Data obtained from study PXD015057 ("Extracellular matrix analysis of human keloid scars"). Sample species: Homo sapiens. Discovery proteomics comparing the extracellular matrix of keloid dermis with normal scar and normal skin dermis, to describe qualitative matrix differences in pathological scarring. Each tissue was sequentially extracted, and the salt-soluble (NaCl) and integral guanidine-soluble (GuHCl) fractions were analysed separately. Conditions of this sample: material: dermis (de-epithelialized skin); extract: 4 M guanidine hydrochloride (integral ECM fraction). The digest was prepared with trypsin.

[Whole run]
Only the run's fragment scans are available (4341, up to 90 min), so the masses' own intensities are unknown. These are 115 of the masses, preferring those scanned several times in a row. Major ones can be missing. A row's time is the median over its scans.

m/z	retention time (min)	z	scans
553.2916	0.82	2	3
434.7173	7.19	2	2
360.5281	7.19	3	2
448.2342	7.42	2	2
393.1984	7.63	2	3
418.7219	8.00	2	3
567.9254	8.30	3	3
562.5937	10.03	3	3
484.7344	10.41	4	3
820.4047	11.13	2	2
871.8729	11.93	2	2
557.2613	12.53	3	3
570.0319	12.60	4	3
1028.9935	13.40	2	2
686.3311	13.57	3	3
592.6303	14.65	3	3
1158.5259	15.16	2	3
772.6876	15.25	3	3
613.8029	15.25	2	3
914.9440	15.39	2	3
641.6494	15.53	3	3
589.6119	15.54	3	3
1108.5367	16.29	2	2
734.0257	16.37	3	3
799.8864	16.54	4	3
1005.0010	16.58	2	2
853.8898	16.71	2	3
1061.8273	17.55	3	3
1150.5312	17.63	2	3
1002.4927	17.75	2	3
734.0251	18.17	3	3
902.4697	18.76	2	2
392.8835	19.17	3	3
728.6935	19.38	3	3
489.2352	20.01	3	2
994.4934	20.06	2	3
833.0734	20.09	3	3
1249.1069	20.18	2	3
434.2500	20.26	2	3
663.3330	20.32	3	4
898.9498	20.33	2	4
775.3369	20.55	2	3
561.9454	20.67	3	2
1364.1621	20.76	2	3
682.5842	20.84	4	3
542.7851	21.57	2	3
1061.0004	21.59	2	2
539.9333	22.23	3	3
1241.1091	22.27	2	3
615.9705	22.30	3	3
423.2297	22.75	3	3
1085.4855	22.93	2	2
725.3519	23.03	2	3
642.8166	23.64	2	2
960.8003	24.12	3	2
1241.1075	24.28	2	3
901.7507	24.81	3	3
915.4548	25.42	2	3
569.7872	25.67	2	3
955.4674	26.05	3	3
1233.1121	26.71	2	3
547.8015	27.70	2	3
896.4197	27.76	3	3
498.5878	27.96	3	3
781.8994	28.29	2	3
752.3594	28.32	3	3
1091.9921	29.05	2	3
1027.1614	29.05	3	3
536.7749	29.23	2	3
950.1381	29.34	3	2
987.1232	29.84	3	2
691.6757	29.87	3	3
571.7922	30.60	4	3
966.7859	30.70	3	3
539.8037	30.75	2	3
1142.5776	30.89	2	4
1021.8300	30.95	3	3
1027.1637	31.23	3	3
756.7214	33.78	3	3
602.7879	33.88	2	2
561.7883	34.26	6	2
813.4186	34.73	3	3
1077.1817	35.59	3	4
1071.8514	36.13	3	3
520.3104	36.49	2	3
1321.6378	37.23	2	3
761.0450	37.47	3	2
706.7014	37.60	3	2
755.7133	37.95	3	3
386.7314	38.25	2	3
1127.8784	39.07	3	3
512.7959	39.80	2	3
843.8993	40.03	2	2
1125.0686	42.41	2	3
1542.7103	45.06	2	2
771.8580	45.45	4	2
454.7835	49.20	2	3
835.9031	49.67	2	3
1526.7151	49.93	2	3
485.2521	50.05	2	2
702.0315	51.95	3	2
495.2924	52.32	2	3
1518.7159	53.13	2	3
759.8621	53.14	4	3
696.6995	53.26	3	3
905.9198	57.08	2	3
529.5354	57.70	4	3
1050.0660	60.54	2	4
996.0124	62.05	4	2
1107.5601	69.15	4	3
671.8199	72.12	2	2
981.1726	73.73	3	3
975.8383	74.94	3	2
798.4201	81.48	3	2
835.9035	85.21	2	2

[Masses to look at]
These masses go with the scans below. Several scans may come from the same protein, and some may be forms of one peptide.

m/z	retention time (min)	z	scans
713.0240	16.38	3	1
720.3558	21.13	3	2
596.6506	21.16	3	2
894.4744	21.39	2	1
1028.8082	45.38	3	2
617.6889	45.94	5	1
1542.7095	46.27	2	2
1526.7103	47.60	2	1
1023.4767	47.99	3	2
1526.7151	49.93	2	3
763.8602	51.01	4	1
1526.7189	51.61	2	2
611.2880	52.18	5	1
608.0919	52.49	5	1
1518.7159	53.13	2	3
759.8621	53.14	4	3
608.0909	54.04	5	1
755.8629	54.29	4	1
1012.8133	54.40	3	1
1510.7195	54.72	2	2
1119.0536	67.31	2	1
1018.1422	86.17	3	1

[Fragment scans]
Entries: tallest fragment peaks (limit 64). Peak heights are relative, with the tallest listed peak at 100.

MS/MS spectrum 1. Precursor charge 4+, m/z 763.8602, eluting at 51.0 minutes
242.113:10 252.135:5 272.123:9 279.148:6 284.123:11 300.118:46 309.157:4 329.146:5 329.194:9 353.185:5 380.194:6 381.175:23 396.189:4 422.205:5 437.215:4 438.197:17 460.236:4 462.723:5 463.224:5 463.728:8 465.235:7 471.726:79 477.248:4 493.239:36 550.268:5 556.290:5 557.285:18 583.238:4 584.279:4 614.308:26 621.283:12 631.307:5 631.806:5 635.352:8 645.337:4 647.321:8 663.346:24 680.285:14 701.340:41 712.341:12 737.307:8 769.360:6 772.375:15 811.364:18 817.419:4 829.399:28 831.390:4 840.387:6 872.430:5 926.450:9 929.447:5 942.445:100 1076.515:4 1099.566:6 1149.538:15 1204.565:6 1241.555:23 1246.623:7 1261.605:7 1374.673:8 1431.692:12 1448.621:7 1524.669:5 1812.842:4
Peaks accounted for:
  242.113 int(P(ox)GA)
  252.135 int(GPP)
  279.148 y5^2
  284.123 int(PGE)
  300.118 int(GEP(ox))
  309.157 int(GPPG)
  329.146 int(P(ox)GAS)
  329.194 y3
  380.194 int(PGPQ)
  381.175 int(PPGE)
  422.205 int(P(ox)GPPG)
  437.215 int(PGPQG)
  460.236 y4
  462.723 y10-H2O^2
  463.224 y10-H2O^2 isotope
  471.726 y10^2
  477.248 int(PPGAPG)
  493.239 int(P(ox)GPPGA)
  557.285 y5
  583.238 int(PGEP(ox)GE)
  584.279 int(PGPQGF)
  614.308 y6
  621.283 y13^2
  635.352 a8
  645.337 b8-H2O
  663.346 b8
  701.340 y7
  772.375 y8
  811.364 y17^2
  817.419 b10
  829.399 y9
  942.445 y10
  1241.555 y13
  1246.623 b14
  1374.673 b15
  1431.692 b16
  1524.669 y16
Sequence: GLP(ox)GPPGAPGPQGFQGPPGEP(ox)GEP(ox)GASGPMGPR
Reliability: 35%
Other candidates: GLPGPP(ox)GAPGPQGFQGPPGEP(ox)GEP(ox)GASGPMGPR (35%)
Too few site-determining ions to place the modification firmly.
Protein: Collagen alpha-1(I) chain (COL1A1, P02452), if the peptide is right

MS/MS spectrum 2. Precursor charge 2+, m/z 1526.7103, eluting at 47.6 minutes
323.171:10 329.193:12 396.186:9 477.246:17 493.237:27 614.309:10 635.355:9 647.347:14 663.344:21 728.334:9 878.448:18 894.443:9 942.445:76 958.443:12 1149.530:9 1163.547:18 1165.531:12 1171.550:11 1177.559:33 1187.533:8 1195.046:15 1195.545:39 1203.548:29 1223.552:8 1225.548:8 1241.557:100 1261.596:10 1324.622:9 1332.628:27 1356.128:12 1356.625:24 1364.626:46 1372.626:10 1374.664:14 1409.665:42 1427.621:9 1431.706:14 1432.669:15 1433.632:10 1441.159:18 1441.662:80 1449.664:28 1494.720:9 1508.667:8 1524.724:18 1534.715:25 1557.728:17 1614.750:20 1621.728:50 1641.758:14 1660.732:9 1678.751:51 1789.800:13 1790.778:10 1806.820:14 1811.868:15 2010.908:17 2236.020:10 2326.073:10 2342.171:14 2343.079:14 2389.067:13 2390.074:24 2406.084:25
Peaks accounted for:
  323.171 b4-H2O
  329.193 y3
  477.246 int(PPGAPG)
  493.237 int(P(ox)GPPGA)
  614.309 y6
  635.355 a8
  663.344 b8
  942.445 y10
  1195.545 y25^2
  1223.552 y13-H2O
  1241.557 y13
  1356.625 y29^2
  1427.621 y15
  1431.706 b16
  1432.669 y31-H2O^2
  1441.662 y31^2
  1621.728 y17
  1660.732 y18-H2O
  1678.751 y18
  1806.820 y19
  1811.868 b20
  2010.908 y21
  2236.020 y23
  2390.074 y25
Sequence: GLP(ox)GPPGAPGPQGFQGPPGEP(ox)GEP(ox)GASGPMGPR
Reliability: 30%
Other candidates: GLPGPP(ox)GAPGPQGFQGPPGEP(ox)GEP(ox)GASGPMGPR (5%)
Too few site-determining ions to place the modification firmly.
Protein: Collagen alpha-1(I) chain (COL1A1, P02452), if the peptide is right

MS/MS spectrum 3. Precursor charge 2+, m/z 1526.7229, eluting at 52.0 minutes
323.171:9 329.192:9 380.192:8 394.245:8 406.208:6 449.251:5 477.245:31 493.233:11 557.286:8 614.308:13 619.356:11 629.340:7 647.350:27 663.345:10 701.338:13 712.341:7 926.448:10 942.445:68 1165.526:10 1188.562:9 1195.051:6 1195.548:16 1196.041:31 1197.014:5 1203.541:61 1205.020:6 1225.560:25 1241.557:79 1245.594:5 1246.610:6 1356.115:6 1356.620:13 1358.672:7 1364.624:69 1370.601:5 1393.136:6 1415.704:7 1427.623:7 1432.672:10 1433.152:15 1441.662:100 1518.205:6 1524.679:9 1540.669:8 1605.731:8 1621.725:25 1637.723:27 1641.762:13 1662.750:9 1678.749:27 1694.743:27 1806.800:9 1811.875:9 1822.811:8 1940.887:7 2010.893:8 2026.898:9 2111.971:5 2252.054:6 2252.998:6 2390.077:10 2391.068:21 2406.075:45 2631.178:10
Peaks accounted for:
  323.171 int(PPGA)
  329.192 y3
  380.192 int(PGPQ)
  406.208 int(PGPPG)
  477.245 int(PGPPGA)
  557.286 y5
  614.308 y6
  619.356 a8
  629.340 b8-H2O
  647.350 b8
  701.338 y7
  942.445 y10
  1203.541 y25^2
  1241.557 y13
  1356.115 y29-NH3^2
  1356.620 y29-NH3^2 isotope
  1358.672 b15
  1364.624 y29^2
  1370.601 y14
  1393.136 y30^2
  1415.704 b16
  1427.623 y15
  1433.152 y31-NH3^2
  1441.662 y31^2
  1518.205 prec-NH3^2
  1540.669 y16
  1637.723 y17
  1694.743 y18
  1811.875 b20
  1822.811 y19
  2026.898 y21
  2406.075 y25
  2631.178 y28
Sequence: GLPGPPGAPGPQGFQGPP(ox)GEP(ox)GEP(ox)GASGPMGPR
Reliability: 35%
Other candidates: -
Protein: Collagen alpha-1(I) chain (COL1A1, P02452), if the peptide is right

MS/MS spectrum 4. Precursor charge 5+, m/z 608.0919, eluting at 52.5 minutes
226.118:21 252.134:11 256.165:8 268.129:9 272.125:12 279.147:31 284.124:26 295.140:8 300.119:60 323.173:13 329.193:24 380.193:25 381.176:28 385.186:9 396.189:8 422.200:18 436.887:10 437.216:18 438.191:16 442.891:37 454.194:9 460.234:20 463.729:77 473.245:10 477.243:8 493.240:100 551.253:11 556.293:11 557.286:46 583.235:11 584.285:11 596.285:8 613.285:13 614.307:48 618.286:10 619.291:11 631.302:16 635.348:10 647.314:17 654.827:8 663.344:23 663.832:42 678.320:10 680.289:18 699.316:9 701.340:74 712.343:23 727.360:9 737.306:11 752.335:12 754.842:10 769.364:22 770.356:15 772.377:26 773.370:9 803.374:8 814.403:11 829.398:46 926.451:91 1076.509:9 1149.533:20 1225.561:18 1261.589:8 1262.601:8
Peaks accounted for:
  226.118 int(PQ)
  252.134 int(GPP)
  256.165 a3
  268.129 int(P(ox)GP)
  279.147 y5^2
  284.124 int(PGE)
  300.119 int(GEP(ox))
  323.173 b4-H2O
  329.193 y3
  380.193 int(PGPQ)
  381.176 int(PPGE)
  437.216 int(PGPQG)
  454.194 int(PGEP(ox)G)
  460.234 y4
  463.729 y10^2
  477.243 int(PPGAPG)
  493.240 int(P(ox)GPPGA)
  557.286 y5
  583.235 int(PGEP(ox)GE)
  584.285 int(PGPQGF)
  613.285 y13^2
  614.307 y6
  635.348 a8
  663.344 b8
  701.340 y7
  754.842 y16^2
  772.377 y8
  803.374 y17^2
  829.398 y9
  926.451 y10
  1225.561 y13
Sequence: GLP(ox)GPPGAPGPQGFQGPPGEP(ox)GEPGASGPMGPR
Reliability: 25%
Other candidates: GLPGPP(ox)GAPGPQGFQGPPGEP(ox)GEPGASGPMGPR (10%)
Too few site-determining ions to place the modification firmly.
Protein: Collagen alpha-1(I) chain (COL1A1, P02452), if the peptide is right

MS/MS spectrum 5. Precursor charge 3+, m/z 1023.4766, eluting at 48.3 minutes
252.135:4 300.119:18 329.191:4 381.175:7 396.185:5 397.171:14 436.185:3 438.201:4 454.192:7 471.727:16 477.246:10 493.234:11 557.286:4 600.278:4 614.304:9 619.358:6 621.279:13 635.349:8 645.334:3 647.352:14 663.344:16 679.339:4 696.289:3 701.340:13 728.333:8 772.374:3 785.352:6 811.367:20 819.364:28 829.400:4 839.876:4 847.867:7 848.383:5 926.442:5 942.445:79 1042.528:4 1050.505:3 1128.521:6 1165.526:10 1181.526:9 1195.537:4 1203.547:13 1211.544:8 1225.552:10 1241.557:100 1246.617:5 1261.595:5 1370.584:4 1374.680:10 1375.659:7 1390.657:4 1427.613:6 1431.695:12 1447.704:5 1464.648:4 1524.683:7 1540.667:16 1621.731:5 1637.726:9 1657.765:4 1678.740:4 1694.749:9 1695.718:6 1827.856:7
Peaks accounted for:
  252.135 int(GPP)
  300.119 int(P(ox)GE)
  329.191 y3
  396.185 int(QGPP(ox))
  397.171 int(PP(ox)GE)
  471.727 y10^2
  477.246 int(PPGAPG)
  557.286 y5
  614.304 y6
  621.279 y13^2
  635.349 a8
  645.334 b8-H2O
  663.344 b8
  701.340 y7
  772.374 y8
  819.364 y17^2
  829.400 y9
  847.867 y18^2
  942.445 y10
  1042.528 b12
  1128.521 y12
  1203.547 y25^2
  1241.557 y13
  1246.617 b14
  1370.584 y14
  1374.680 b15
  1427.613 y15
  1431.695 b16
  1540.667 y16
  1637.726 y17
  1694.749 y18
  1827.856 b20
Sequence: GLP(ox)GPPGAPGPQGFQGPP(ox)GEP(ox)GEP(ox)GASGPMGPR
Reliability: 35%
Other candidates: GLPGPP(ox)GAPGPQGFQGPP(ox)GEP(ox)GEP(ox)GASGPMGPR (35%)
Too few site-determining ions to place the modification firmly.
Protein: Collagen alpha-1(I) chain (COL1A1, P02452), if the peptide is right

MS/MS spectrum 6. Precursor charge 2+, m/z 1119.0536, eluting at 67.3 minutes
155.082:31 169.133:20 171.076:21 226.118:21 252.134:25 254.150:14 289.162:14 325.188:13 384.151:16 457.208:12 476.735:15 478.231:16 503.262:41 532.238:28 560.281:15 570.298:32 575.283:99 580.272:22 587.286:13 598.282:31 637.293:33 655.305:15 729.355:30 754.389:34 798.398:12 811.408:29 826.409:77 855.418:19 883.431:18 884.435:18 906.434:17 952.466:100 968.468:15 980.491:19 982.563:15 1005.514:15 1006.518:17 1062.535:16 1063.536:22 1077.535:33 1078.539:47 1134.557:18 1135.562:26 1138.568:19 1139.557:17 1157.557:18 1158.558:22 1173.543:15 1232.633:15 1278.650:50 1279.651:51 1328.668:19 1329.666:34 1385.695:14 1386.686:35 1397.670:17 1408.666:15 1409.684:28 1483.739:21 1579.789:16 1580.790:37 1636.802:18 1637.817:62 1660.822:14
Peaks accounted for:
  155.082 b2
  252.134 b3
  478.231 int(PP(ox)GPP(ox))
  503.262 b6
  560.281 b7
  754.389 b9
  811.408 b10
  1062.535 y10
  1078.539 b13
  1157.557 b14-H2O
  1158.558 b14-H2O isotope
  1329.666 y13
  1409.684 y14-NH3
  1483.739 y15
  1580.790 y16
  1660.822 y17-NH3
Sequence: GPPGPPGPPGPP(ox)GPP(ox)AP(ox)VGP(ox)P(ox)HAR
Reliability: 30%
Other candidates: -
Protein: EMI domain-containing protein 1 (EMID1, Q96A84), if the peptide is right

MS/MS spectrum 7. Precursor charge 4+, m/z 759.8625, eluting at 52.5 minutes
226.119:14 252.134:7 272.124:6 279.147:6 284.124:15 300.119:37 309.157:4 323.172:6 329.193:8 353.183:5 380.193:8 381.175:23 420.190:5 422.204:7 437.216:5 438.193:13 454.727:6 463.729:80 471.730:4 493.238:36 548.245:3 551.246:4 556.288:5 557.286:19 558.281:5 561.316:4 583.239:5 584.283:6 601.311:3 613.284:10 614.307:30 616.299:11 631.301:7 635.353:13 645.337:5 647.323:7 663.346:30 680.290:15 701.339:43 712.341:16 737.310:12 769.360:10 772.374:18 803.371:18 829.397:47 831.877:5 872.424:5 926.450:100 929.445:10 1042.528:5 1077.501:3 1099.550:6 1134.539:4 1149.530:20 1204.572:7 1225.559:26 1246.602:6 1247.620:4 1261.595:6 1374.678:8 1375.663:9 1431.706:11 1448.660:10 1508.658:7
Peaks accounted for:
  226.119 int(PQ)
  252.134 int(GPP)
  279.147 y5^2
  284.124 int(PGE)
  300.119 int(GEP(ox))
  309.157 int(GPPG)
  323.172 b4-H2O
  329.193 y3
  380.193 int(PGPQ)
  381.175 int(PPGE)
  422.204 int(P(ox)GPPG)
  437.216 int(PGPQG)
  454.727 y10-H2O^2
  463.729 y10^2
  493.238 int(P(ox)GPPGA)
  548.245 y12-NH3^2
  551.246 int(PPGEP(ox)G)
  557.286 y5
  583.239 int(PGEP(ox)GE)
  584.283 int(PGPQGF)
  613.284 y13^2
  614.307 y6
  635.353 a8
  645.337 b8-H2O
  663.346 b8
  701.339 y7
  772.374 y8
  803.371 y17^2
  829.397 y9
  831.877 y18^2
  926.450 y10
  1042.528 b12
  1099.550 b13
  1225.559 y13
  1374.678 b15
  1431.706 b16
Sequence: GLP(ox)GPPGAPGPQGFQGPPGEP(ox)GEPGASGPMGPR
Reliability: 30%
Other candidates: GLPGPP(ox)GAPGPQGFQGPPGEP(ox)GEPGASGPMGPR (10%)
Too few site-determining ions to place the modification firmly.
Protein: Collagen alpha-1(I) chain (COL1A1, P02452), if the peptide is right

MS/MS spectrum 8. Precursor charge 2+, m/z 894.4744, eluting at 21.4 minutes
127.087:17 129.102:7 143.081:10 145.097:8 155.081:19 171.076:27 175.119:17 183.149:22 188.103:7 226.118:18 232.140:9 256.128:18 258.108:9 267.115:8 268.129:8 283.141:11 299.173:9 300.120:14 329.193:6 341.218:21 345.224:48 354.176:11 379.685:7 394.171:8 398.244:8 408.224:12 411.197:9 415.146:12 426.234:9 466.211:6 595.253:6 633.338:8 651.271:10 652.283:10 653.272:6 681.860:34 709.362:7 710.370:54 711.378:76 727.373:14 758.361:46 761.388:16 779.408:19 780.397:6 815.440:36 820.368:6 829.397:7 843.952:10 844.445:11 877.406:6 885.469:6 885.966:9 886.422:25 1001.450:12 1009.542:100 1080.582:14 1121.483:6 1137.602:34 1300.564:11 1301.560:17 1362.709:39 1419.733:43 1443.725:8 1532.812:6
Peaks accounted for:
  127.087 int(GP-CO)
  143.081 int(P(ox)G-CO)
  155.081 int(GP)
  171.076 int(P(ox)G)
  175.119 y1
  226.118 int(PQ)
  256.128 b3
  268.129 int(P(ox)GP)
  283.141 int(GPQ)
  299.173 int(GKP(ox))
  345.224 y3
  354.176 int(PQGA)
  408.224 b5-H2O
  426.234 b5
  633.338 y13^2
  681.860 y14^2
  709.362 y7-H2O
  710.370 y15^2
  727.373 y7
  761.388 b9-H2O
  779.408 b9
  815.440 y17^2
  843.952 y18^2
  885.469 prec-H2O^2
  885.966 prec-NH3^2
  1009.542 y10
  1080.582 y11
  1137.602 y12
  1362.709 y14
  1419.733 y15
  1443.725 b16
  1532.812 y16
Sequence: TGPIGPQGAPGKP(ox)GPDGLR
Reliability: 40%
Other candidates: TGPIGPQGAP(ox)GKPGPDGLR (25%)
Too few site-determining ions to place the modification firmly.
Protein: Collagen alpha-1(V) chain (COL5A1, P20908), if the peptide is right

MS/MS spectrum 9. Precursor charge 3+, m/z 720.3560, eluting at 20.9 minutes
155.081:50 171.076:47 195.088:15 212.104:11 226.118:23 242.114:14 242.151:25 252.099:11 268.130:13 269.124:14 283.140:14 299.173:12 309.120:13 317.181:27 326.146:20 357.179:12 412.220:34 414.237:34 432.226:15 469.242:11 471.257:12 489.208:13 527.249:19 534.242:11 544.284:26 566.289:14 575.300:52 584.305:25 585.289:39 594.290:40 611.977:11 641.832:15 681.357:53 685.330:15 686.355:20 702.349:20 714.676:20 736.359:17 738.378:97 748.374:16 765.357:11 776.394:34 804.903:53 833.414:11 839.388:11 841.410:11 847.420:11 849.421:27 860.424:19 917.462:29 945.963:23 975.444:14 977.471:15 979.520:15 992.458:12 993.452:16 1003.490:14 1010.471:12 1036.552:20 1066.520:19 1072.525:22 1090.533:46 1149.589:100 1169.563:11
Peaks accounted for:
  155.081 b2
  171.076 int(P(ox)G)
  212.104 int(PN)
  226.118 int(PQ)
  242.151 int(P(ox)K)
  252.099 b3-NH3
  268.130 int(GPP(ox))
  269.124 b3
  283.140 int(GPQ)
  299.173 y3-H2O
  309.120 b4-NH3
  317.181 y3
  326.146 b4
  412.220 int(P(ox)GP(ox)K)
  414.237 y4
  469.242 int(P(ox)GP(ox)KG)
  471.257 y5
  566.289 int(P(ox)GP(ox)KGP)
  575.300 y12^2
  584.305 y6
  681.357 y7
  714.676 prec-NH3^3
  738.378 y8
  776.394 y16^2
  804.903 y17^2
  860.424 y18-NH3^2
  917.462 y19^2
  945.963 y20^2
  979.520 y10
  992.458 b11-H2O
  993.452 b11-NH3
  1010.471 b11
  1036.552 y11
  1149.589 y12
Sequence: GPNGPQGPTGFP(ox)GP(ox)KGPP(ox)GPP(ox)GK
Reliability: 75%
Other candidates: -
Protein: Collagen alpha-1(V) chain (COL5A1, P20908), if the peptide is right

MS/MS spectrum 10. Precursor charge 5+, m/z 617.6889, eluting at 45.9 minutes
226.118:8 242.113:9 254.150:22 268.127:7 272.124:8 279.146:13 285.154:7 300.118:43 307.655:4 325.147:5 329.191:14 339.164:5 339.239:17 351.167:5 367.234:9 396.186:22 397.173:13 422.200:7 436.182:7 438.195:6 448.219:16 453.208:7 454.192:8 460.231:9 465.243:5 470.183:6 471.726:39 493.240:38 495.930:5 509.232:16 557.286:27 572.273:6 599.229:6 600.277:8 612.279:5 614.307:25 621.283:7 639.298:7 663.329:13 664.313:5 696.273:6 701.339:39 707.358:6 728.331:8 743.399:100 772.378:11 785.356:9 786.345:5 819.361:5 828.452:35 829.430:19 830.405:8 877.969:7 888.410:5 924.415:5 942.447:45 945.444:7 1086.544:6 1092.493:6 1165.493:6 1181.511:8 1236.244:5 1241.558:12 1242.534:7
Peaks accounted for:
  226.118 int(GAP)
  242.113 int(P(ox)GA)
  268.127 int(P(ox)GP)
  279.146 y5^2
  300.118 int(P(ox)GE)
  307.655 y6^2
  325.147 int(GPP(ox)G)
  329.191 y3
  339.164 int(PP(ox)GA)
  396.186 int(QGPP(ox))
  397.173 int(PP(ox)GE)
  438.195 int(P(ox)GPP(ox)G)
  460.231 y4
  471.726 y10^2
  493.240 int(PP(ox)GAPG)
  509.232 int(P(ox)GPP(ox)GA)
  557.286 y5
  599.229 int(P(ox)GEP(ox)GE)
  612.279 y13-H2O^2
  614.307 y6
  621.283 y13^2
  701.339 y7
  772.378 y8
  819.361 y17^2
  942.447 y10
  1241.558 y13
Sequence: GLP(ox)GPP(ox)GAPGPQGFQGPP(ox)GEP(ox)GEP(ox)GASGPMGPR
Reliability: 15%
Other candidates: GLPGPP(ox)GAP(ox)GPQGFQGPP(ox)GEP(ox)GEP(ox)GASGPMGPR (15%)
Too few site-determining ions to place the modification firmly.
Protein: Collagen alpha-1(I) chain (COL1A1, P02452), if the peptide is right

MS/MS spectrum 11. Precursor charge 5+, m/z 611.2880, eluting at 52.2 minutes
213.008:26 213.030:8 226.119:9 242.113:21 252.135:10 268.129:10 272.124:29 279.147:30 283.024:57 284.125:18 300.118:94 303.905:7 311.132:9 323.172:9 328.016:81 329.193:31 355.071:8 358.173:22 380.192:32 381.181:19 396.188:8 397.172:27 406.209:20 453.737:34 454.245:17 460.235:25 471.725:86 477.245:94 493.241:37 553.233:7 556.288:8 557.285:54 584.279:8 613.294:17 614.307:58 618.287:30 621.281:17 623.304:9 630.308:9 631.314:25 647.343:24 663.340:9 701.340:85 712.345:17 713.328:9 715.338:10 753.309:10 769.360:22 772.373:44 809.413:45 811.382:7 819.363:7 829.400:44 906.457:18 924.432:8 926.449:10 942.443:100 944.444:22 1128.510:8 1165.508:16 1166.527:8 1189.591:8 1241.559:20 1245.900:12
Peaks accounted for:
  226.119 int(PGA)
  242.113 int(P(ox)GA)
  252.135 int(PGP)
  268.129 int(GPP(ox))
  279.147 y5^2
  300.118 int(P(ox)GE)
  323.172 int(PPGA)
  329.193 y3
  380.192 int(PGPQ)
  396.188 int(QGPP(ox))
  397.172 int(PP(ox)GE)
  406.209 int(PGPPG)
  460.235 y4
  471.725 y10^2
  477.245 int(PGPPGA)
  557.285 y5
  584.279 int(PGPQGF)
  614.307 y6
  621.281 y13^2
  647.343 b8
  701.340 y7
  772.373 y8
  811.382 y9-H2O
  819.363 y17^2
  829.400 y9
  924.432 y10-H2O
  942.443 y10
  1128.510 y12
  1241.559 y13
Sequence: GLPGPPGAPGPQGFQGPP(ox)GEP(ox)GEP(ox)GASGPMGPR
Reliability: 20%
Other candidates: GLP(ox)GPPGAPGPQGFQGPPGEP(ox)GEP(ox)GASGPMGPR (5%)
Too few site-determining ions to place the modification firmly.
Protein: Collagen alpha-1(I) chain (COL1A1, P02452), if the peptide is right

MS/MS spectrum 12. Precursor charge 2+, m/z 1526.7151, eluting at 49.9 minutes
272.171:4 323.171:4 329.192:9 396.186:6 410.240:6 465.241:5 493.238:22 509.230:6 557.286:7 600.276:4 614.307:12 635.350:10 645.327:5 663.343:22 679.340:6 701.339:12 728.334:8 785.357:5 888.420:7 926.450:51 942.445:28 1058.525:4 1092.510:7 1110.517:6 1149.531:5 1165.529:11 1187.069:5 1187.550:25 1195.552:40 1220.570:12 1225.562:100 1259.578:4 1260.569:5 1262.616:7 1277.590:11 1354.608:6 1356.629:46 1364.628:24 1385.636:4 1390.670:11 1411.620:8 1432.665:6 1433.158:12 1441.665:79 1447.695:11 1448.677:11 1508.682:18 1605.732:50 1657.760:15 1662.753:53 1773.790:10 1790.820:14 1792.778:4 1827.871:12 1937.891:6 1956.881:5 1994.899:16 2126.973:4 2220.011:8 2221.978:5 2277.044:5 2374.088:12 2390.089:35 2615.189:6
Peaks accounted for:
  272.171 y2
  323.171 b4-H2O
  329.192 y3
  396.186 int(P(ox)GPQ)
  493.238 int(P(ox)GPPGA)
  557.286 y5
  600.276 int(P(ox)GPQGF)
  614.307 y6
  635.350 a8
  645.327 b8-H2O
  663.343 b8
  701.339 y7
  926.450 y10
  1058.525 b12
  1110.517 y23^2
  1195.552 y25^2
  1225.562 y13
  1259.578 y27^2
  1262.616 b14
  1354.608 y14
  1356.629 y29^2
  1390.670 b15
  1411.620 y15
  1432.665 y31-H2O^2
  1433.158 y31-NH3^2
  1441.665 y31^2
  1447.695 b16
  1508.682 y16
  1605.732 y17
  1662.753 y18
  1773.790 y19-NH3
  1790.820 y19
  1827.871 b20
  1937.891 y20
  1994.899 y21
  2126.973 b23
  2220.011 y23
  2277.044 y24
  2390.089 y25
  2615.189 y28
Sequence: GLP(ox)GPPGAP(ox)GPQGFQGPPGEP(ox)GEPGASGPMGPR
Reliability: 70%
Other candidates: -
Protein: Collagen alpha-1(I) chain (COL1A1, P02452), if the peptide is right

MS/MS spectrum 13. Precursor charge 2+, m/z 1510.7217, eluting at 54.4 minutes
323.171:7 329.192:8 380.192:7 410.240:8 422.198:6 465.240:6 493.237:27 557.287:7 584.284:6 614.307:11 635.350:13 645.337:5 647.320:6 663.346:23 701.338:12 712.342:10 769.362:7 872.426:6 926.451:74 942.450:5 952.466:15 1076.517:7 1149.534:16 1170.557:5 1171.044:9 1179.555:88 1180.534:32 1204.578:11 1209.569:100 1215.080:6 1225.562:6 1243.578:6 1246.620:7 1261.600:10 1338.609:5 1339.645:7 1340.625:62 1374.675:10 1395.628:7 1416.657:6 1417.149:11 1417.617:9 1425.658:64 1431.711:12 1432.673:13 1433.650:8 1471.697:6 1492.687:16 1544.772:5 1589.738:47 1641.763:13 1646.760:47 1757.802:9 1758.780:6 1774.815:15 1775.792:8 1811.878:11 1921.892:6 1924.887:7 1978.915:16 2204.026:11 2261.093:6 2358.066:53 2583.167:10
Peaks accounted for:
  323.171 b4-H2O
  329.192 y3
  380.192 int(PGPQ)
  493.237 int(P(ox)GPPGA)
  557.287 y5
  584.284 int(PGPQGF)
  614.307 y6
  635.350 a8
  645.337 b8-H2O
  663.346 b8
  701.338 y7
  926.451 y10
  1170.557 y25-H2O^2
  1171.044 y25-NH3^2
  1179.555 y25^2
  1209.569 y13
  1215.080 y26^2
  1243.578 y27^2
  1246.620 b14
  1338.609 y14
  1340.625 y29^2
  1374.675 b15
  1395.628 y15
  1416.657 y31-H2O^2
  1417.149 y31-NH3^2
  1425.658 y31^2
  1431.711 b16
  1492.687 y16
  1589.738 y17
  1646.760 y18
  1757.802 y19-NH3
  1774.815 y19
  1811.878 b20
  1921.892 y20
  1978.915 y21
  2204.026 y23
  2358.066 y25
Sequence: GLP(ox)GPPGAPGPQGFQGPPGEPGEPGASGPMGPR
Reliability: 70%
Other candidates: -
Protein: Collagen alpha-1(I) chain (COL1A1, P02452), if the peptide is right

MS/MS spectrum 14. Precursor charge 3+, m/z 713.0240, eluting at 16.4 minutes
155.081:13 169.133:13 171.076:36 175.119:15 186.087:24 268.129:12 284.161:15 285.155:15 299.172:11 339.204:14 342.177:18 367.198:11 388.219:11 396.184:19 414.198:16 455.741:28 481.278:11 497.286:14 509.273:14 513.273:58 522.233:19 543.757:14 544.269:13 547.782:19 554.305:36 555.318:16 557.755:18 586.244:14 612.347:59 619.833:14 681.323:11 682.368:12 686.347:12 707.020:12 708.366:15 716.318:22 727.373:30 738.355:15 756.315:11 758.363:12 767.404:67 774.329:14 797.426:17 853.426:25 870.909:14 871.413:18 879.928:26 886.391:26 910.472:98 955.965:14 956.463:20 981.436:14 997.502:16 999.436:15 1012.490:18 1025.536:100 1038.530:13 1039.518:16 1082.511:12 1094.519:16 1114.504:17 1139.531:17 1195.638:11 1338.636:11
Peaks accounted for: -
Sequence: unidentified

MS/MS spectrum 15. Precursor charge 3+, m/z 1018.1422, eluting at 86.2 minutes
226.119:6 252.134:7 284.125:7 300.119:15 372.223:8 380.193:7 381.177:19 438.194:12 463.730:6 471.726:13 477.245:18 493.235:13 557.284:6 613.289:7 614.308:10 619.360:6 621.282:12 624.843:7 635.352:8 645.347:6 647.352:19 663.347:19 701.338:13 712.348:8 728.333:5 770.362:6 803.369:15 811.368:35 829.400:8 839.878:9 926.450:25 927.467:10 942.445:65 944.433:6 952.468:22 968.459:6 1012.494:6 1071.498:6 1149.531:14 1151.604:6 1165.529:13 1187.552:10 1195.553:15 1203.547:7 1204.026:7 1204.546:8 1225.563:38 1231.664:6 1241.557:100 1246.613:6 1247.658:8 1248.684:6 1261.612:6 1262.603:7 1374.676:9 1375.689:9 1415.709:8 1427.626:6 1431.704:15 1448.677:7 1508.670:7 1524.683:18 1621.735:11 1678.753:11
Peaks accounted for:
  226.119 int(PQ)
  252.134 int(GPP)
  284.125 int(PGE)
  300.119 int(GEP(ox))
  380.193 int(PGPQ)
  381.177 int(PPGE)
  471.726 y10^2
  477.245 int(PPGAPG)
  557.284 y5
  614.308 y6
  621.282 y13^2
  635.352 a8
  663.347 b8
  701.338 y7
  811.368 y17^2
  829.400 y9
  839.878 y18^2
  942.445 y10
  1071.498 y11
  1195.553 y25^2
  1241.557 y13
  1246.613 b14
  1374.676 b15
  1375.689 b15 isotope
  1427.626 y15
  1431.704 b16
  1524.683 y16
  1621.735 y17
  1678.753 y18
Sequence: GLP(ox)GPPGAPGPQGFQGPPGEP(ox)GEP(ox)GASGPMGPR
Reliability: 15%
Other candidates: GLPGPP(ox)GAPGPQGFQGPPGEP(ox)GEP(ox)GASGPMGPR (15%)
Too few site-determining ions to place the modification firmly.
Protein: Collagen alpha-1(I) chain (COL1A1, P02452), if the peptide is right

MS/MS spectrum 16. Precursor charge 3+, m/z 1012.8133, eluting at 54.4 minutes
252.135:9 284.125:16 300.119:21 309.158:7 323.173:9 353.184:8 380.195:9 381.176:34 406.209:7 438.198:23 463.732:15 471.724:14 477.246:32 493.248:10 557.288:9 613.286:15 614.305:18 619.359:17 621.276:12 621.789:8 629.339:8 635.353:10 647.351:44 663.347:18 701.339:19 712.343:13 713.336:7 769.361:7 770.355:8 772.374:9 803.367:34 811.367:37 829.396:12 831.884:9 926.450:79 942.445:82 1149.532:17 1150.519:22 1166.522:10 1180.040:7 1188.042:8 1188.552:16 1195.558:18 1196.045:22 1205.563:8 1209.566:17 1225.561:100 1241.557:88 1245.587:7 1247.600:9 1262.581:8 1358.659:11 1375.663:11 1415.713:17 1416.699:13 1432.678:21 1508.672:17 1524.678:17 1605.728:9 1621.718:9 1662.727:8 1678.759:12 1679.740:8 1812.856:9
Peaks accounted for:
  252.135 int(PGP)
  284.125 int(GEP)
  300.119 int(P(ox)GE)
  309.158 int(GPPG)
  323.173 int(PPGA)
  380.195 int(PGPQ)
  406.209 int(PGPPG)
  471.724 y10^2
  477.246 int(PGPPGA)
  557.288 y5
  613.286 y13^2
  614.305 y6
  619.359 a8
  629.339 b8-H2O
  647.351 b8
  701.339 y7
  772.374 y8
  811.367 y17^2
  829.396 y9
  942.445 y10
  1195.558 y25^2
  1225.561 y13
  1358.659 b15
  1415.713 b16
  1524.678 y16
  1621.718 y17
  1678.759 y18
Sequence: GLPGPPGAPGPQGFQGPP(ox)GEPGEP(ox)GASGPMGPR
Reliability: 15%
Other candidates: GLPGPPGAPGPQGFQGPP(ox)GEP(ox)GEPGASGPMGPR (10%); GLPGPPGAP(ox)GPQGFQGPPGEPGEP(ox)GASGPMGPR (5%)
Too few site-determining ions to place the modification firmly.
Protein: Collagen alpha-1(I) chain (COL1A1, P02452), if the peptide is right

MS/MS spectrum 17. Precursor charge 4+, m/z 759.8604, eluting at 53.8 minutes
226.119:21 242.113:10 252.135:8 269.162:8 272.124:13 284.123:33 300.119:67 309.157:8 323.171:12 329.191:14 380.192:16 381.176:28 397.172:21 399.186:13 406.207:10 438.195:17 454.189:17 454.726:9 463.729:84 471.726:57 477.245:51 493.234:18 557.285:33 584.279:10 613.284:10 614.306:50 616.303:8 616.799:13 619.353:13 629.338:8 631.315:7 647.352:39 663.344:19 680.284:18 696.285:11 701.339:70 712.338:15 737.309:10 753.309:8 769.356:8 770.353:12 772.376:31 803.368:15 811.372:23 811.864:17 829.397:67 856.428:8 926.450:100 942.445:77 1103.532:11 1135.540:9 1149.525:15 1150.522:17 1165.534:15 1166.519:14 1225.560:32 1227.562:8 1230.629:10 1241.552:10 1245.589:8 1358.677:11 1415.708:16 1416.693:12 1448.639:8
Peaks accounted for:
  226.119 int(PGA)
  242.113 int(P(ox)GA)
  252.135 int(PGP)
  284.123 int(GEP)
  300.119 int(P(ox)GE)
  309.157 int(GPPG)
  323.171 int(PPGA)
  329.191 y3
  380.192 int(PGPQ)
  397.172 int(PP(ox)GE)
  406.207 int(PGPPG)
  471.726 y10^2
  477.245 int(PGPPGA)
  557.285 y5
  584.279 int(PGPQGF)
  613.284 y13^2
  614.306 y6
  619.353 a8
  629.338 b8-H2O
  647.352 b8
  701.339 y7
  772.376 y8
  811.372 y17^2
  829.397 y9
  942.445 y10
  1225.560 y13
  1230.629 b14
  1358.677 b15
  1415.708 b16
Sequence: GLPGPPGAPGPQGFQGPP(ox)GEPGEP(ox)GASGPMGPR
Reliability: 15%
Other candidates: GLPGPPGAPGPQGFQGPP(ox)GEP(ox)GEPGASGPMGPR (15%)
Too few site-determining ions to place the modification firmly.
Protein: Collagen alpha-1(I) chain (COL1A1, P02452), if the peptide is right

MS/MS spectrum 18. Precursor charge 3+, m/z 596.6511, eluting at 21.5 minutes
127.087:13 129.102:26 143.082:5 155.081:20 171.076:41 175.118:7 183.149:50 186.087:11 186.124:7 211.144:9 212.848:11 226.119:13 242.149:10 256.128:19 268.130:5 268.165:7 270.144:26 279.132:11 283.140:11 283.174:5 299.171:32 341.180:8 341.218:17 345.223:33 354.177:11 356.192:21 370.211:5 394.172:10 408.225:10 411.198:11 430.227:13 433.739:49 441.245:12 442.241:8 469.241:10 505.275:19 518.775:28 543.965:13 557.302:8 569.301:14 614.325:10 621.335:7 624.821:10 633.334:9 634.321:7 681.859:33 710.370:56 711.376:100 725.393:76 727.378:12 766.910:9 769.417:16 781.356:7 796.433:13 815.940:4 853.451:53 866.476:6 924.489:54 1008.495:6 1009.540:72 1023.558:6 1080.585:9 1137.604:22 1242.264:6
Peaks accounted for:
  175.118 y1
  256.128 b3
  268.165 int(GPI)
  283.140 int(GPQ)
  283.174 int(GKP)
  299.171 int(P(ox)GK)
  345.223 y3
  354.177 int(PQGA)
  356.192 y7^2
  408.225 b5-H2O
  442.241 y4-H2O
  505.275 y10^2
  557.302 y5
  569.301 y12^2
  614.325 y6
  624.821 y13-NH3^2
  633.334 y13^2
  634.321 b7-NH3
  681.859 y14^2
  710.370 y15^2
  711.376 y7
  766.910 y16^2
  1009.540 y10
  1080.585 y11
  1137.604 y12
Sequence: TGPIGPQGAP(ox)GKPGPDGLR
Reliability: 75%
Other candidates: -
Protein: Collagen alpha-1(V) chain (COL5A1, P20908), if the peptide is right

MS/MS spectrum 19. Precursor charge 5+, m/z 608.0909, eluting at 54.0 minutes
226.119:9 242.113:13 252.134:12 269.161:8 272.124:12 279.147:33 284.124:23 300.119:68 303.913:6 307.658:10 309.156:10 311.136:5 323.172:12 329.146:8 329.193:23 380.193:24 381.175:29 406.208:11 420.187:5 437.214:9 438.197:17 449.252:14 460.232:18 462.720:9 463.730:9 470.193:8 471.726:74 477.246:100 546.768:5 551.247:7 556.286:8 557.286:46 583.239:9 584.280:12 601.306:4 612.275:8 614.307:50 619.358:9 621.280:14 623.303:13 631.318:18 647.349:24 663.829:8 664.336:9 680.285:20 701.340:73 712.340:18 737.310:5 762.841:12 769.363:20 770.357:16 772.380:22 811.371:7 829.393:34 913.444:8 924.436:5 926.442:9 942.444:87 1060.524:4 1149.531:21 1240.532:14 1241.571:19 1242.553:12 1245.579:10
Peaks accounted for:
  226.119 int(PQ)
  242.113 int(P(ox)GA)
  252.134 int(PGP)
  279.147 y5^2
  284.124 int(PGE)
  300.119 int(GEP(ox))
  307.658 y6^2
  309.156 int(GPPG)
  323.172 int(PPGA)
  329.146 int(P(ox)GAS)
  329.193 y3
  380.193 int(PGPQ)
  381.175 int(PPGE)
  406.208 int(PGPPG)
  437.214 int(PGPQG)
  460.232 y4
  462.720 y10-H2O^2
  471.726 y10^2
  477.246 int(PGPPGA)
  551.247 int(PPGEP(ox)G)
  557.286 y5
  583.239 int(PGEP(ox)GE)
  584.280 int(PGPQGF)
  612.275 y13-H2O^2
  614.307 y6
  619.358 a8
  621.280 y13^2
  647.349 b8
  701.340 y7
  762.841 y16^2
  772.380 y8
  811.371 y17^2
  829.393 y9
  924.436 y10-H2O
  942.444 y10
  1241.571 y13
Sequence: GLPGPPGAPGPQGFQGPPGEP(ox)GEP(ox)GASGPMGPR
Reliability: 35%
Other candidates: -
Protein: Collagen alpha-1(I) chain (COL1A1, P02452), if the peptide is right

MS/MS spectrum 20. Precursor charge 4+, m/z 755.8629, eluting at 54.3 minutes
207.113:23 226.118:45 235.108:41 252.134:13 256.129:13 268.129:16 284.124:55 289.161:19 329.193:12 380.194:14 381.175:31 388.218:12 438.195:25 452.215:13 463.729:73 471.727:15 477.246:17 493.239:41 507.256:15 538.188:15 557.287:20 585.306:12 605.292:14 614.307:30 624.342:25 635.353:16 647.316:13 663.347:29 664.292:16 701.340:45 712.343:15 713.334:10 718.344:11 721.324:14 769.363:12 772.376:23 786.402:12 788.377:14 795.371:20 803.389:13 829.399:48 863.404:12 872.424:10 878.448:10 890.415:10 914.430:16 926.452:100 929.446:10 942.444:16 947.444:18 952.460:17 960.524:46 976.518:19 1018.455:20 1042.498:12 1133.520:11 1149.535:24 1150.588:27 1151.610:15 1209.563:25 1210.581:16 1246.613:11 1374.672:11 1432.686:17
Peaks accounted for:
  226.118 int(PGA)
  252.134 int(GPP)
  268.129 int(P(ox)GP)
  284.124 int(PGE)
  329.193 y3
  380.194 int(PGPQ)
  381.175 int(PPGE)
  438.195 int(PGEPG)
  463.729 y10^2
  477.246 int(PPGAPG)
  493.239 int(P(ox)GPPGA)
  557.287 y5
  605.292 y13^2
  614.307 y6
  635.353 a8
  663.347 b8
  701.340 y7
  713.334 y31^4
  772.376 y8
  795.371 y17^2
  829.399 y9
  926.452 y10
  1209.563 y13
  1246.613 b14
  1374.672 b15
Sequence: GLP(ox)GPPGAPGPQGFQGPPGEPGEPGASGPMGPR
Reliability: 20%
Other candidates: GLPGPP(ox)GAPGPQGFQGPPGEPGEPGASGPMGPR (20%)
Too few site-determining ions to place the modification firmly.
Protein: Collagen alpha-1(I) chain (COL1A1, P02452), if the peptide is right

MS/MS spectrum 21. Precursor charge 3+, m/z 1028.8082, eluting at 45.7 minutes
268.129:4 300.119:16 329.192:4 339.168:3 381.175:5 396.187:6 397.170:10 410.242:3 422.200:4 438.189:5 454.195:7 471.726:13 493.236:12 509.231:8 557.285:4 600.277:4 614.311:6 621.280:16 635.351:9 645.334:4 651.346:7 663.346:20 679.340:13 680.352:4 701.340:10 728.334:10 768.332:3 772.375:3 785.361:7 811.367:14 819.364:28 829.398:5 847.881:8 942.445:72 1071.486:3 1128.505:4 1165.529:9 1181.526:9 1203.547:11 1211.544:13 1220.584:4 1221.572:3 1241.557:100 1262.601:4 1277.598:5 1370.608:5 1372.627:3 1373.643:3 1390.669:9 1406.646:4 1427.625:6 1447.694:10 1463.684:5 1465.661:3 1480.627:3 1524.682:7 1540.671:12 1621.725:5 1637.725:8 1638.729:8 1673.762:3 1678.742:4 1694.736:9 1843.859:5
Peaks accounted for:
  268.129 int(P(ox)GP)
  300.119 int(P(ox)GE)
  329.192 y3
  339.168 int(PGAP(ox))
  396.187 int(P(ox)GPQ)
  397.170 int(PP(ox)GE)
  422.200 int(P(ox)GPPG)
  471.726 y10^2
  557.285 y5
  600.277 int(P(ox)GPQGF)
  614.311 y6
  621.280 y13^2
  635.351 a8
  645.334 b8-H2O
  663.346 b8
  701.340 y7
  772.375 y8
  819.364 y17^2
  829.398 y9
  847.881 y18^2
  942.445 y10
  1071.486 y11
  1128.505 y12
  1211.544 y25^2
  1241.557 y13
  1262.601 b14
  1370.608 y14
  1372.627 y29^2
  1373.643 b15-NH3
  1390.669 b15
  1427.625 y15
  1447.694 b16
  1540.671 y16
  1637.725 y17
  1638.729 y17 isotope
  1694.736 y18
  1843.859 b20
Sequence: GLP(ox)GPPGAP(ox)GPQGFQGPP(ox)GEP(ox)GEP(ox)GASGPMGPR
Reliability: 70%
Other candidates: -
Protein: Collagen alpha-1(I) chain (COL1A1, P02452), if the peptide is right

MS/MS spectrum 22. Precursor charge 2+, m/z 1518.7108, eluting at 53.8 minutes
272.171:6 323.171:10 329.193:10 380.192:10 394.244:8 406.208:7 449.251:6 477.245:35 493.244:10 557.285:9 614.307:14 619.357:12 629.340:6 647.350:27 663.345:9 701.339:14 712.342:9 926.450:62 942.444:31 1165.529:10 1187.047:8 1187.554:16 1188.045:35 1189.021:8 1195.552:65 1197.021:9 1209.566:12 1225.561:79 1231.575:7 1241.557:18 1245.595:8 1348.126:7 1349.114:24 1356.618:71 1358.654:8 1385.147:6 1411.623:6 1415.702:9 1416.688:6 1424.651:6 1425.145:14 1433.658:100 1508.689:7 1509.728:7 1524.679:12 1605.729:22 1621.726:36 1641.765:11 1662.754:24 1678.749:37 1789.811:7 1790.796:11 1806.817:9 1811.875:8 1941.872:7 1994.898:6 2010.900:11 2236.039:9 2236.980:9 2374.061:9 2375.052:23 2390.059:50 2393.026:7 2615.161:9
Peaks accounted for:
  272.171 y2
  323.171 int(PPGA)
  329.193 y3
  380.192 int(PGPQ)
  406.208 int(PGPPG)
  477.245 int(PGPPGA)
  557.285 y5
  614.307 y6
  619.357 a8
  629.340 b8-H2O
  647.350 b8
  701.339 y7
  926.450 y10
  1195.552 y25^2
  1225.561 y13
  1348.126 y29-NH3^2
  1356.618 y29^2
  1385.147 y30^2
  1411.623 y15
  1415.702 b16
  1424.651 y31-H2O^2
  1425.145 y31-NH3^2
  1433.658 y31^2
  1509.728 prec-H2O^2
  1524.679 y16
  1621.726 y17
  1678.749 y18
  1806.817 y19
  1811.875 b20
  2010.900 y21
  2390.059 y25
  2615.161 y28
Sequence: GLPGPPGAPGPQGFQGPP(ox)GEP(ox)GEPGASGPMGPR
Reliability: 65%
Other candidates: GLPGPPGAPGPQGFQGPP(ox)GEPGEP(ox)GASGPMGPR (5%)
Too few site-determining ions to place the modification firmly.
Protein: Collagen alpha-1(I) chain (COL1A1, P02452), if the peptide is right

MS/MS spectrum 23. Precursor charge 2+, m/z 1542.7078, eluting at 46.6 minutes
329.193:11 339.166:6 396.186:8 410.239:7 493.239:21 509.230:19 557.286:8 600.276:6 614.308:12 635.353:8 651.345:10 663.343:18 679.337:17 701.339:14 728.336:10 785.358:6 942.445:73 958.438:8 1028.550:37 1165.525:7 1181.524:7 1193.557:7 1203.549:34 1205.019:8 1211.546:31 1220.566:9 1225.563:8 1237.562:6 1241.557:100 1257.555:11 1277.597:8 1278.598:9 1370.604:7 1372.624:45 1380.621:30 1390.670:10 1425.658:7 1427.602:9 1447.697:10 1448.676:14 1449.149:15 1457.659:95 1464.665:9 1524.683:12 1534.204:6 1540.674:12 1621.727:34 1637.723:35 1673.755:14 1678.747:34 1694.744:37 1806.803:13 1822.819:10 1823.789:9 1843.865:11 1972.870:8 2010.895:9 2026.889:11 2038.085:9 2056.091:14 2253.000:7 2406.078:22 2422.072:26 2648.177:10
Peaks accounted for:
  329.193 y3
  339.166 int(PGAP(ox))
  396.186 int(P(ox)GPQ)
  493.239 int(P(ox)GPPGA)
  557.286 y5
  600.276 int(P(ox)GPQGF)
  614.308 y6
  635.353 a8
  663.343 b8
  701.339 y7
  942.445 y10
  1211.546 y25^2
  1241.557 y13
  1370.604 y14
  1372.624 y29^2
  1390.670 b15
  1447.697 b16
  1449.149 y31-NH3^2
  1457.659 y31^2
  1534.204 prec-NH3^2
  1540.674 y16
  1637.723 y17
  1694.744 y18
  1822.819 y19
  1843.865 b20
  2026.889 y21
  2422.072 y25
Sequence: GLP(ox)GPPGAP(ox)GPQGFQGPP(ox)GEP(ox)GEP(ox)GASGPMGPR
Reliability: 65%
Other candidates: -
Protein: Collagen alpha-1(I) chain (COL1A1, P02452), if the peptide is right

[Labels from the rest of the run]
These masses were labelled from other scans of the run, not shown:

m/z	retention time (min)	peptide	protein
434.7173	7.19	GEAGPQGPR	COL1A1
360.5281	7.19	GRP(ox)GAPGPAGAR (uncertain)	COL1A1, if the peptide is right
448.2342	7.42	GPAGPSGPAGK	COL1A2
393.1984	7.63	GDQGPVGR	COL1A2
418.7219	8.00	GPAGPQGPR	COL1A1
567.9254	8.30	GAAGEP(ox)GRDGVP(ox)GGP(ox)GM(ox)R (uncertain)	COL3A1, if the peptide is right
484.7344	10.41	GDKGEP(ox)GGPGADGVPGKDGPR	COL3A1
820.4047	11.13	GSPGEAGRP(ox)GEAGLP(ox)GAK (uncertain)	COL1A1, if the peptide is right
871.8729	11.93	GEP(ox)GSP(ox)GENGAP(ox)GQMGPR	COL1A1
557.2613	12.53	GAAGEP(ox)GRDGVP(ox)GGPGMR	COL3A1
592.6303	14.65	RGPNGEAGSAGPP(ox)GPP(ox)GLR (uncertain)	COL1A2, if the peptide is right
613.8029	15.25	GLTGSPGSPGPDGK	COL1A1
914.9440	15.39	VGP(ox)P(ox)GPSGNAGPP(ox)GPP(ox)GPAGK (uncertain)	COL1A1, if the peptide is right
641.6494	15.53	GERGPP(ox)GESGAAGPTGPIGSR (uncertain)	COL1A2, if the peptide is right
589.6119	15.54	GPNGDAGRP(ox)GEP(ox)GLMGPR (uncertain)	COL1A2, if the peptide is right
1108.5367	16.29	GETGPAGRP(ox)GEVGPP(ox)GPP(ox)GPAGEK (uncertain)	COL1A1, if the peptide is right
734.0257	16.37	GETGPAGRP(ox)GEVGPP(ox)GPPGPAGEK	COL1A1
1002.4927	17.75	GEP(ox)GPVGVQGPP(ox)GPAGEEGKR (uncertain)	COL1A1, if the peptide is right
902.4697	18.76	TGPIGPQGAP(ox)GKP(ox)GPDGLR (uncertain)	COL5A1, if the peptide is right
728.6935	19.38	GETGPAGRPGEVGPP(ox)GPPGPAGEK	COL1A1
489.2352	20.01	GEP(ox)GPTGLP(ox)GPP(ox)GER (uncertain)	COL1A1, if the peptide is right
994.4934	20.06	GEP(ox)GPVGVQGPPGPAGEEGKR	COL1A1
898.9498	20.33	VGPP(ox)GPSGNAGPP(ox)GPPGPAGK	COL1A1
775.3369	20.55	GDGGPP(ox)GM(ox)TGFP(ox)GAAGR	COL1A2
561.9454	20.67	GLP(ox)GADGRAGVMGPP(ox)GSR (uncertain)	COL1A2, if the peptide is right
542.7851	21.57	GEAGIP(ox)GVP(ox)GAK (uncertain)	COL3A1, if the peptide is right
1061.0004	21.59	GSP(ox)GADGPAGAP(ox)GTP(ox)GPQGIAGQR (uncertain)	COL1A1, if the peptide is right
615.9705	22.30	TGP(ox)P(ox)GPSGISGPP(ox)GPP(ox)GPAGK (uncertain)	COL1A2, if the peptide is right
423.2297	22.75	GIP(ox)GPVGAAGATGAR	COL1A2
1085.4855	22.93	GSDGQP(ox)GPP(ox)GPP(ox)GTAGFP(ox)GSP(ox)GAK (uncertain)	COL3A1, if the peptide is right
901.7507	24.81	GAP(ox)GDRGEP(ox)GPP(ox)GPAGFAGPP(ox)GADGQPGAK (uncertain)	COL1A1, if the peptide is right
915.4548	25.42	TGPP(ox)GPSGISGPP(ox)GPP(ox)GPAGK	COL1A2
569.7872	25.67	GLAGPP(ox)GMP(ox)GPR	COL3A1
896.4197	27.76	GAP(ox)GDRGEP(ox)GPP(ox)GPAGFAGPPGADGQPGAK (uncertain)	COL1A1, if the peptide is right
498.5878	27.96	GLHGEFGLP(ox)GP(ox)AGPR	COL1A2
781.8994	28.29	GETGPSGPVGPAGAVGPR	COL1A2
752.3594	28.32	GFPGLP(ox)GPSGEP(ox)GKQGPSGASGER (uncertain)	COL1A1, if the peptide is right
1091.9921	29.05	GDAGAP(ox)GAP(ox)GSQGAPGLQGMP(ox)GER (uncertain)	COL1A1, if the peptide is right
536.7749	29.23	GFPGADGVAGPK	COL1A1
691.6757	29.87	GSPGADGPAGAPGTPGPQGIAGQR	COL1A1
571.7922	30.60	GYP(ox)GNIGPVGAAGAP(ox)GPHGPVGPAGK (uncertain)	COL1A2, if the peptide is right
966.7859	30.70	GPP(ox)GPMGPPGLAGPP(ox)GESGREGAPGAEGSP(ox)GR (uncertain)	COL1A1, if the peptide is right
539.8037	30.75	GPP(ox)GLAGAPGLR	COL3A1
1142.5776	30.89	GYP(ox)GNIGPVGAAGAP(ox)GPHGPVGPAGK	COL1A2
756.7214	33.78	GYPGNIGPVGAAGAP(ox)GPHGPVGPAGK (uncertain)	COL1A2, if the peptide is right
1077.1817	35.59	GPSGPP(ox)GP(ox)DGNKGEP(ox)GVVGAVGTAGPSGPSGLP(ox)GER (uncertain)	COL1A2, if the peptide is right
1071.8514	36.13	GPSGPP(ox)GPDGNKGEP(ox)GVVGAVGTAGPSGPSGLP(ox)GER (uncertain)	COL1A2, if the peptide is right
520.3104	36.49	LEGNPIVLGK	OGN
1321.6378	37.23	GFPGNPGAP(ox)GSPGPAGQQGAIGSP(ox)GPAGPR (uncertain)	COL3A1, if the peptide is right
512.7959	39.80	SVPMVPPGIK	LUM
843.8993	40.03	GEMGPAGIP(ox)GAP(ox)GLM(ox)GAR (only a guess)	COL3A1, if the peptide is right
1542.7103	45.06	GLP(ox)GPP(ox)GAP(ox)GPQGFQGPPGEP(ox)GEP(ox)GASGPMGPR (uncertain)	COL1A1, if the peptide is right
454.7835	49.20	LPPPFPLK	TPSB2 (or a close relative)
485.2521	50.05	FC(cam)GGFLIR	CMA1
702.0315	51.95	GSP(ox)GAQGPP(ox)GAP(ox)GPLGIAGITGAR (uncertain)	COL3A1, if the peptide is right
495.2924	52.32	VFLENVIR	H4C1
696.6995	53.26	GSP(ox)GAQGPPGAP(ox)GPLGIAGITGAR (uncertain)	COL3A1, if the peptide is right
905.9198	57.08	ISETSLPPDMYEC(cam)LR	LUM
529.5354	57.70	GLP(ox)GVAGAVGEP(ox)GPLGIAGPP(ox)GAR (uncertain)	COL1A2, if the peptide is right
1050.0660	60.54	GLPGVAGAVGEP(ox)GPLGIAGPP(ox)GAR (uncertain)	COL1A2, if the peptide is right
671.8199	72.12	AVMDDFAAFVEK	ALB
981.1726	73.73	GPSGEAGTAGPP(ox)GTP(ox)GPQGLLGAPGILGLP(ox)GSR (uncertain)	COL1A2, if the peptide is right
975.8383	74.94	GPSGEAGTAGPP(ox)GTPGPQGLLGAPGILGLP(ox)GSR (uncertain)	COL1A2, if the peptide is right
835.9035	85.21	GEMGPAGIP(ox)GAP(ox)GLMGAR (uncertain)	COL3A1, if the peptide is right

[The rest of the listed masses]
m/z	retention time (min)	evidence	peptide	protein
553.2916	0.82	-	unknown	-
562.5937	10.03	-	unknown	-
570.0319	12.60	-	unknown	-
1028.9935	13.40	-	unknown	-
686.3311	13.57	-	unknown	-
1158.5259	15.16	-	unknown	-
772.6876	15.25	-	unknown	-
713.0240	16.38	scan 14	unknown	-
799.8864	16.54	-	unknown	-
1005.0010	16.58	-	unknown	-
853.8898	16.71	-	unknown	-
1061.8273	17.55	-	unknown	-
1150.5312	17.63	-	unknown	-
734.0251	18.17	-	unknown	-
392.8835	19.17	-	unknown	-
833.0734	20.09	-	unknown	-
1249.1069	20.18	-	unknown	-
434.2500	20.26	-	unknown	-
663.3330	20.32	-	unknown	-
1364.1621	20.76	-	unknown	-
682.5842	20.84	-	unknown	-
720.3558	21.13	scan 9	GPNGPQGPTGFP(ox)GP(ox)KGPP(ox)GPP(ox)GK (uncertain)	COL5A1, if the peptide is right
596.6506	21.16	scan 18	TGPIGPQGAP(ox)GKPGPDGLR (uncertain)	COL5A1, if the peptide is right
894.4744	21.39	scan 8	TGPIGPQGAPGKP(ox)GPDGLR (only a guess)	COL5A1, if the peptide is right
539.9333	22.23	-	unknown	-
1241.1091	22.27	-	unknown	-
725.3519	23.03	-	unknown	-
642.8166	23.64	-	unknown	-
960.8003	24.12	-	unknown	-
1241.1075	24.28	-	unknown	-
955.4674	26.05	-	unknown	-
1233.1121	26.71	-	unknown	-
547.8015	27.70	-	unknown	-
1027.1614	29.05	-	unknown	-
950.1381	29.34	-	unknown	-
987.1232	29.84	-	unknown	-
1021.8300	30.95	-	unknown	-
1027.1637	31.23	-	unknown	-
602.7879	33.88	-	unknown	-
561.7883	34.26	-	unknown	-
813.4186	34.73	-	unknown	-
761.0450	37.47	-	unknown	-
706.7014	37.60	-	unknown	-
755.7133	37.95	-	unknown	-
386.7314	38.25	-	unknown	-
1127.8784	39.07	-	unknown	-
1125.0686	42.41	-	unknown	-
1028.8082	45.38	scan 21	GLP(ox)GPPGAP(ox)GPQGFQGPP(ox)GEP(ox)GEP(ox)GASGPMGPR (uncertain)	COL1A1, if the peptide is right
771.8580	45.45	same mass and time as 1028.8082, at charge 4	GLP(ox)GPPGAP(ox)GPQGFQGPP(ox)GEP(ox)GEP(ox)GASGPMGPR (uncertain)	COL1A1, if the peptide is right
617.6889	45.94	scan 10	GLP(ox)GPP(ox)GAPGPQGFQGPP(ox)GEP(ox)GEP(ox)GASGPMGPR (only a guess)	COL1A1, if the peptide is right
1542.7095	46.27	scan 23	GLP(ox)GPPGAP(ox)GPQGFQGPP(ox)GEP(ox)GEP(ox)GASGPMGPR (uncertain)	COL1A1, if the peptide is right
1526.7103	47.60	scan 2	GLP(ox)GPPGAPGPQGFQGPPGEP(ox)GEP(ox)GASGPMGPR (only a guess)	COL1A1, if the peptide is right
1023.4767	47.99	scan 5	GLP(ox)GPPGAPGPQGFQGPP(ox)GEP(ox)GEP(ox)GASGPMGPR (only a guess)	COL1A1, if the peptide is right
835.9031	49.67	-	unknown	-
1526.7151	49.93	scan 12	GLP(ox)GPPGAP(ox)GPQGFQGPPGEP(ox)GEPGASGPMGPR (uncertain)	COL1A1, if the peptide is right
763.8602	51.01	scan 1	GLP(ox)GPPGAPGPQGFQGPPGEP(ox)GEP(ox)GASGPMGPR (only a guess)	COL1A1, if the peptide is right
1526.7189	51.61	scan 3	GLPGPPGAPGPQGFQGPP(ox)GEP(ox)GEP(ox)GASGPMGPR (only a guess)	COL1A1, if the peptide is right
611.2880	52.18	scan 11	GLPGPPGAPGPQGFQGPP(ox)GEP(ox)GEP(ox)GASGPMGPR (only a guess)	COL1A1, if the peptide is right
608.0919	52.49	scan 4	GLP(ox)GPPGAPGPQGFQGPPGEP(ox)GEPGASGPMGPR (only a guess)	COL1A1, if the peptide is right
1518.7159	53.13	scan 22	GLPGPPGAPGPQGFQGPP(ox)GEP(ox)GEPGASGPMGPR (uncertain)	COL1A1, if the peptide is right
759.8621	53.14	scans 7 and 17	GLP(ox)GPPGAPGPQGFQGPPGEP(ox)GEPGASGPMGPR (only a guess)	COL1A1, if the peptide is right
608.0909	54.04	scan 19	GLPGPPGAPGPQGFQGPPGEP(ox)GEP(ox)GASGPMGPR (only a guess)	COL1A1, if the peptide is right
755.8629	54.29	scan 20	GLP(ox)GPPGAPGPQGFQGPPGEPGEPGASGPMGPR (only a guess)	COL1A1, if the peptide is right
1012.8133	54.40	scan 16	GLPGPPGAPGPQGFQGPP(ox)GEPGEP(ox)GASGPMGPR (only a guess)	COL1A1, if the peptide is right
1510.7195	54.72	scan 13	GLP(ox)GPPGAPGPQGFQGPPGEPGEPGASGPMGPR (uncertain)	COL1A1, if the peptide is right
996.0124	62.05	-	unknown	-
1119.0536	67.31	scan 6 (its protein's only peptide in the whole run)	GPPGPPGPPGPP(ox)GPP(ox)AP(ox)VGP(ox)P(ox)HAR (only a guess)	EMID1, if the peptide is right (rests on one peptide)
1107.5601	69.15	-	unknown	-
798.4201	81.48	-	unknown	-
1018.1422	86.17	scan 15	GLP(ox)GPPGAPGPQGFQGPPGEP(ox)GEP(ox)GASGPMGPR (only a guess)	COL1A1, if the peptide is right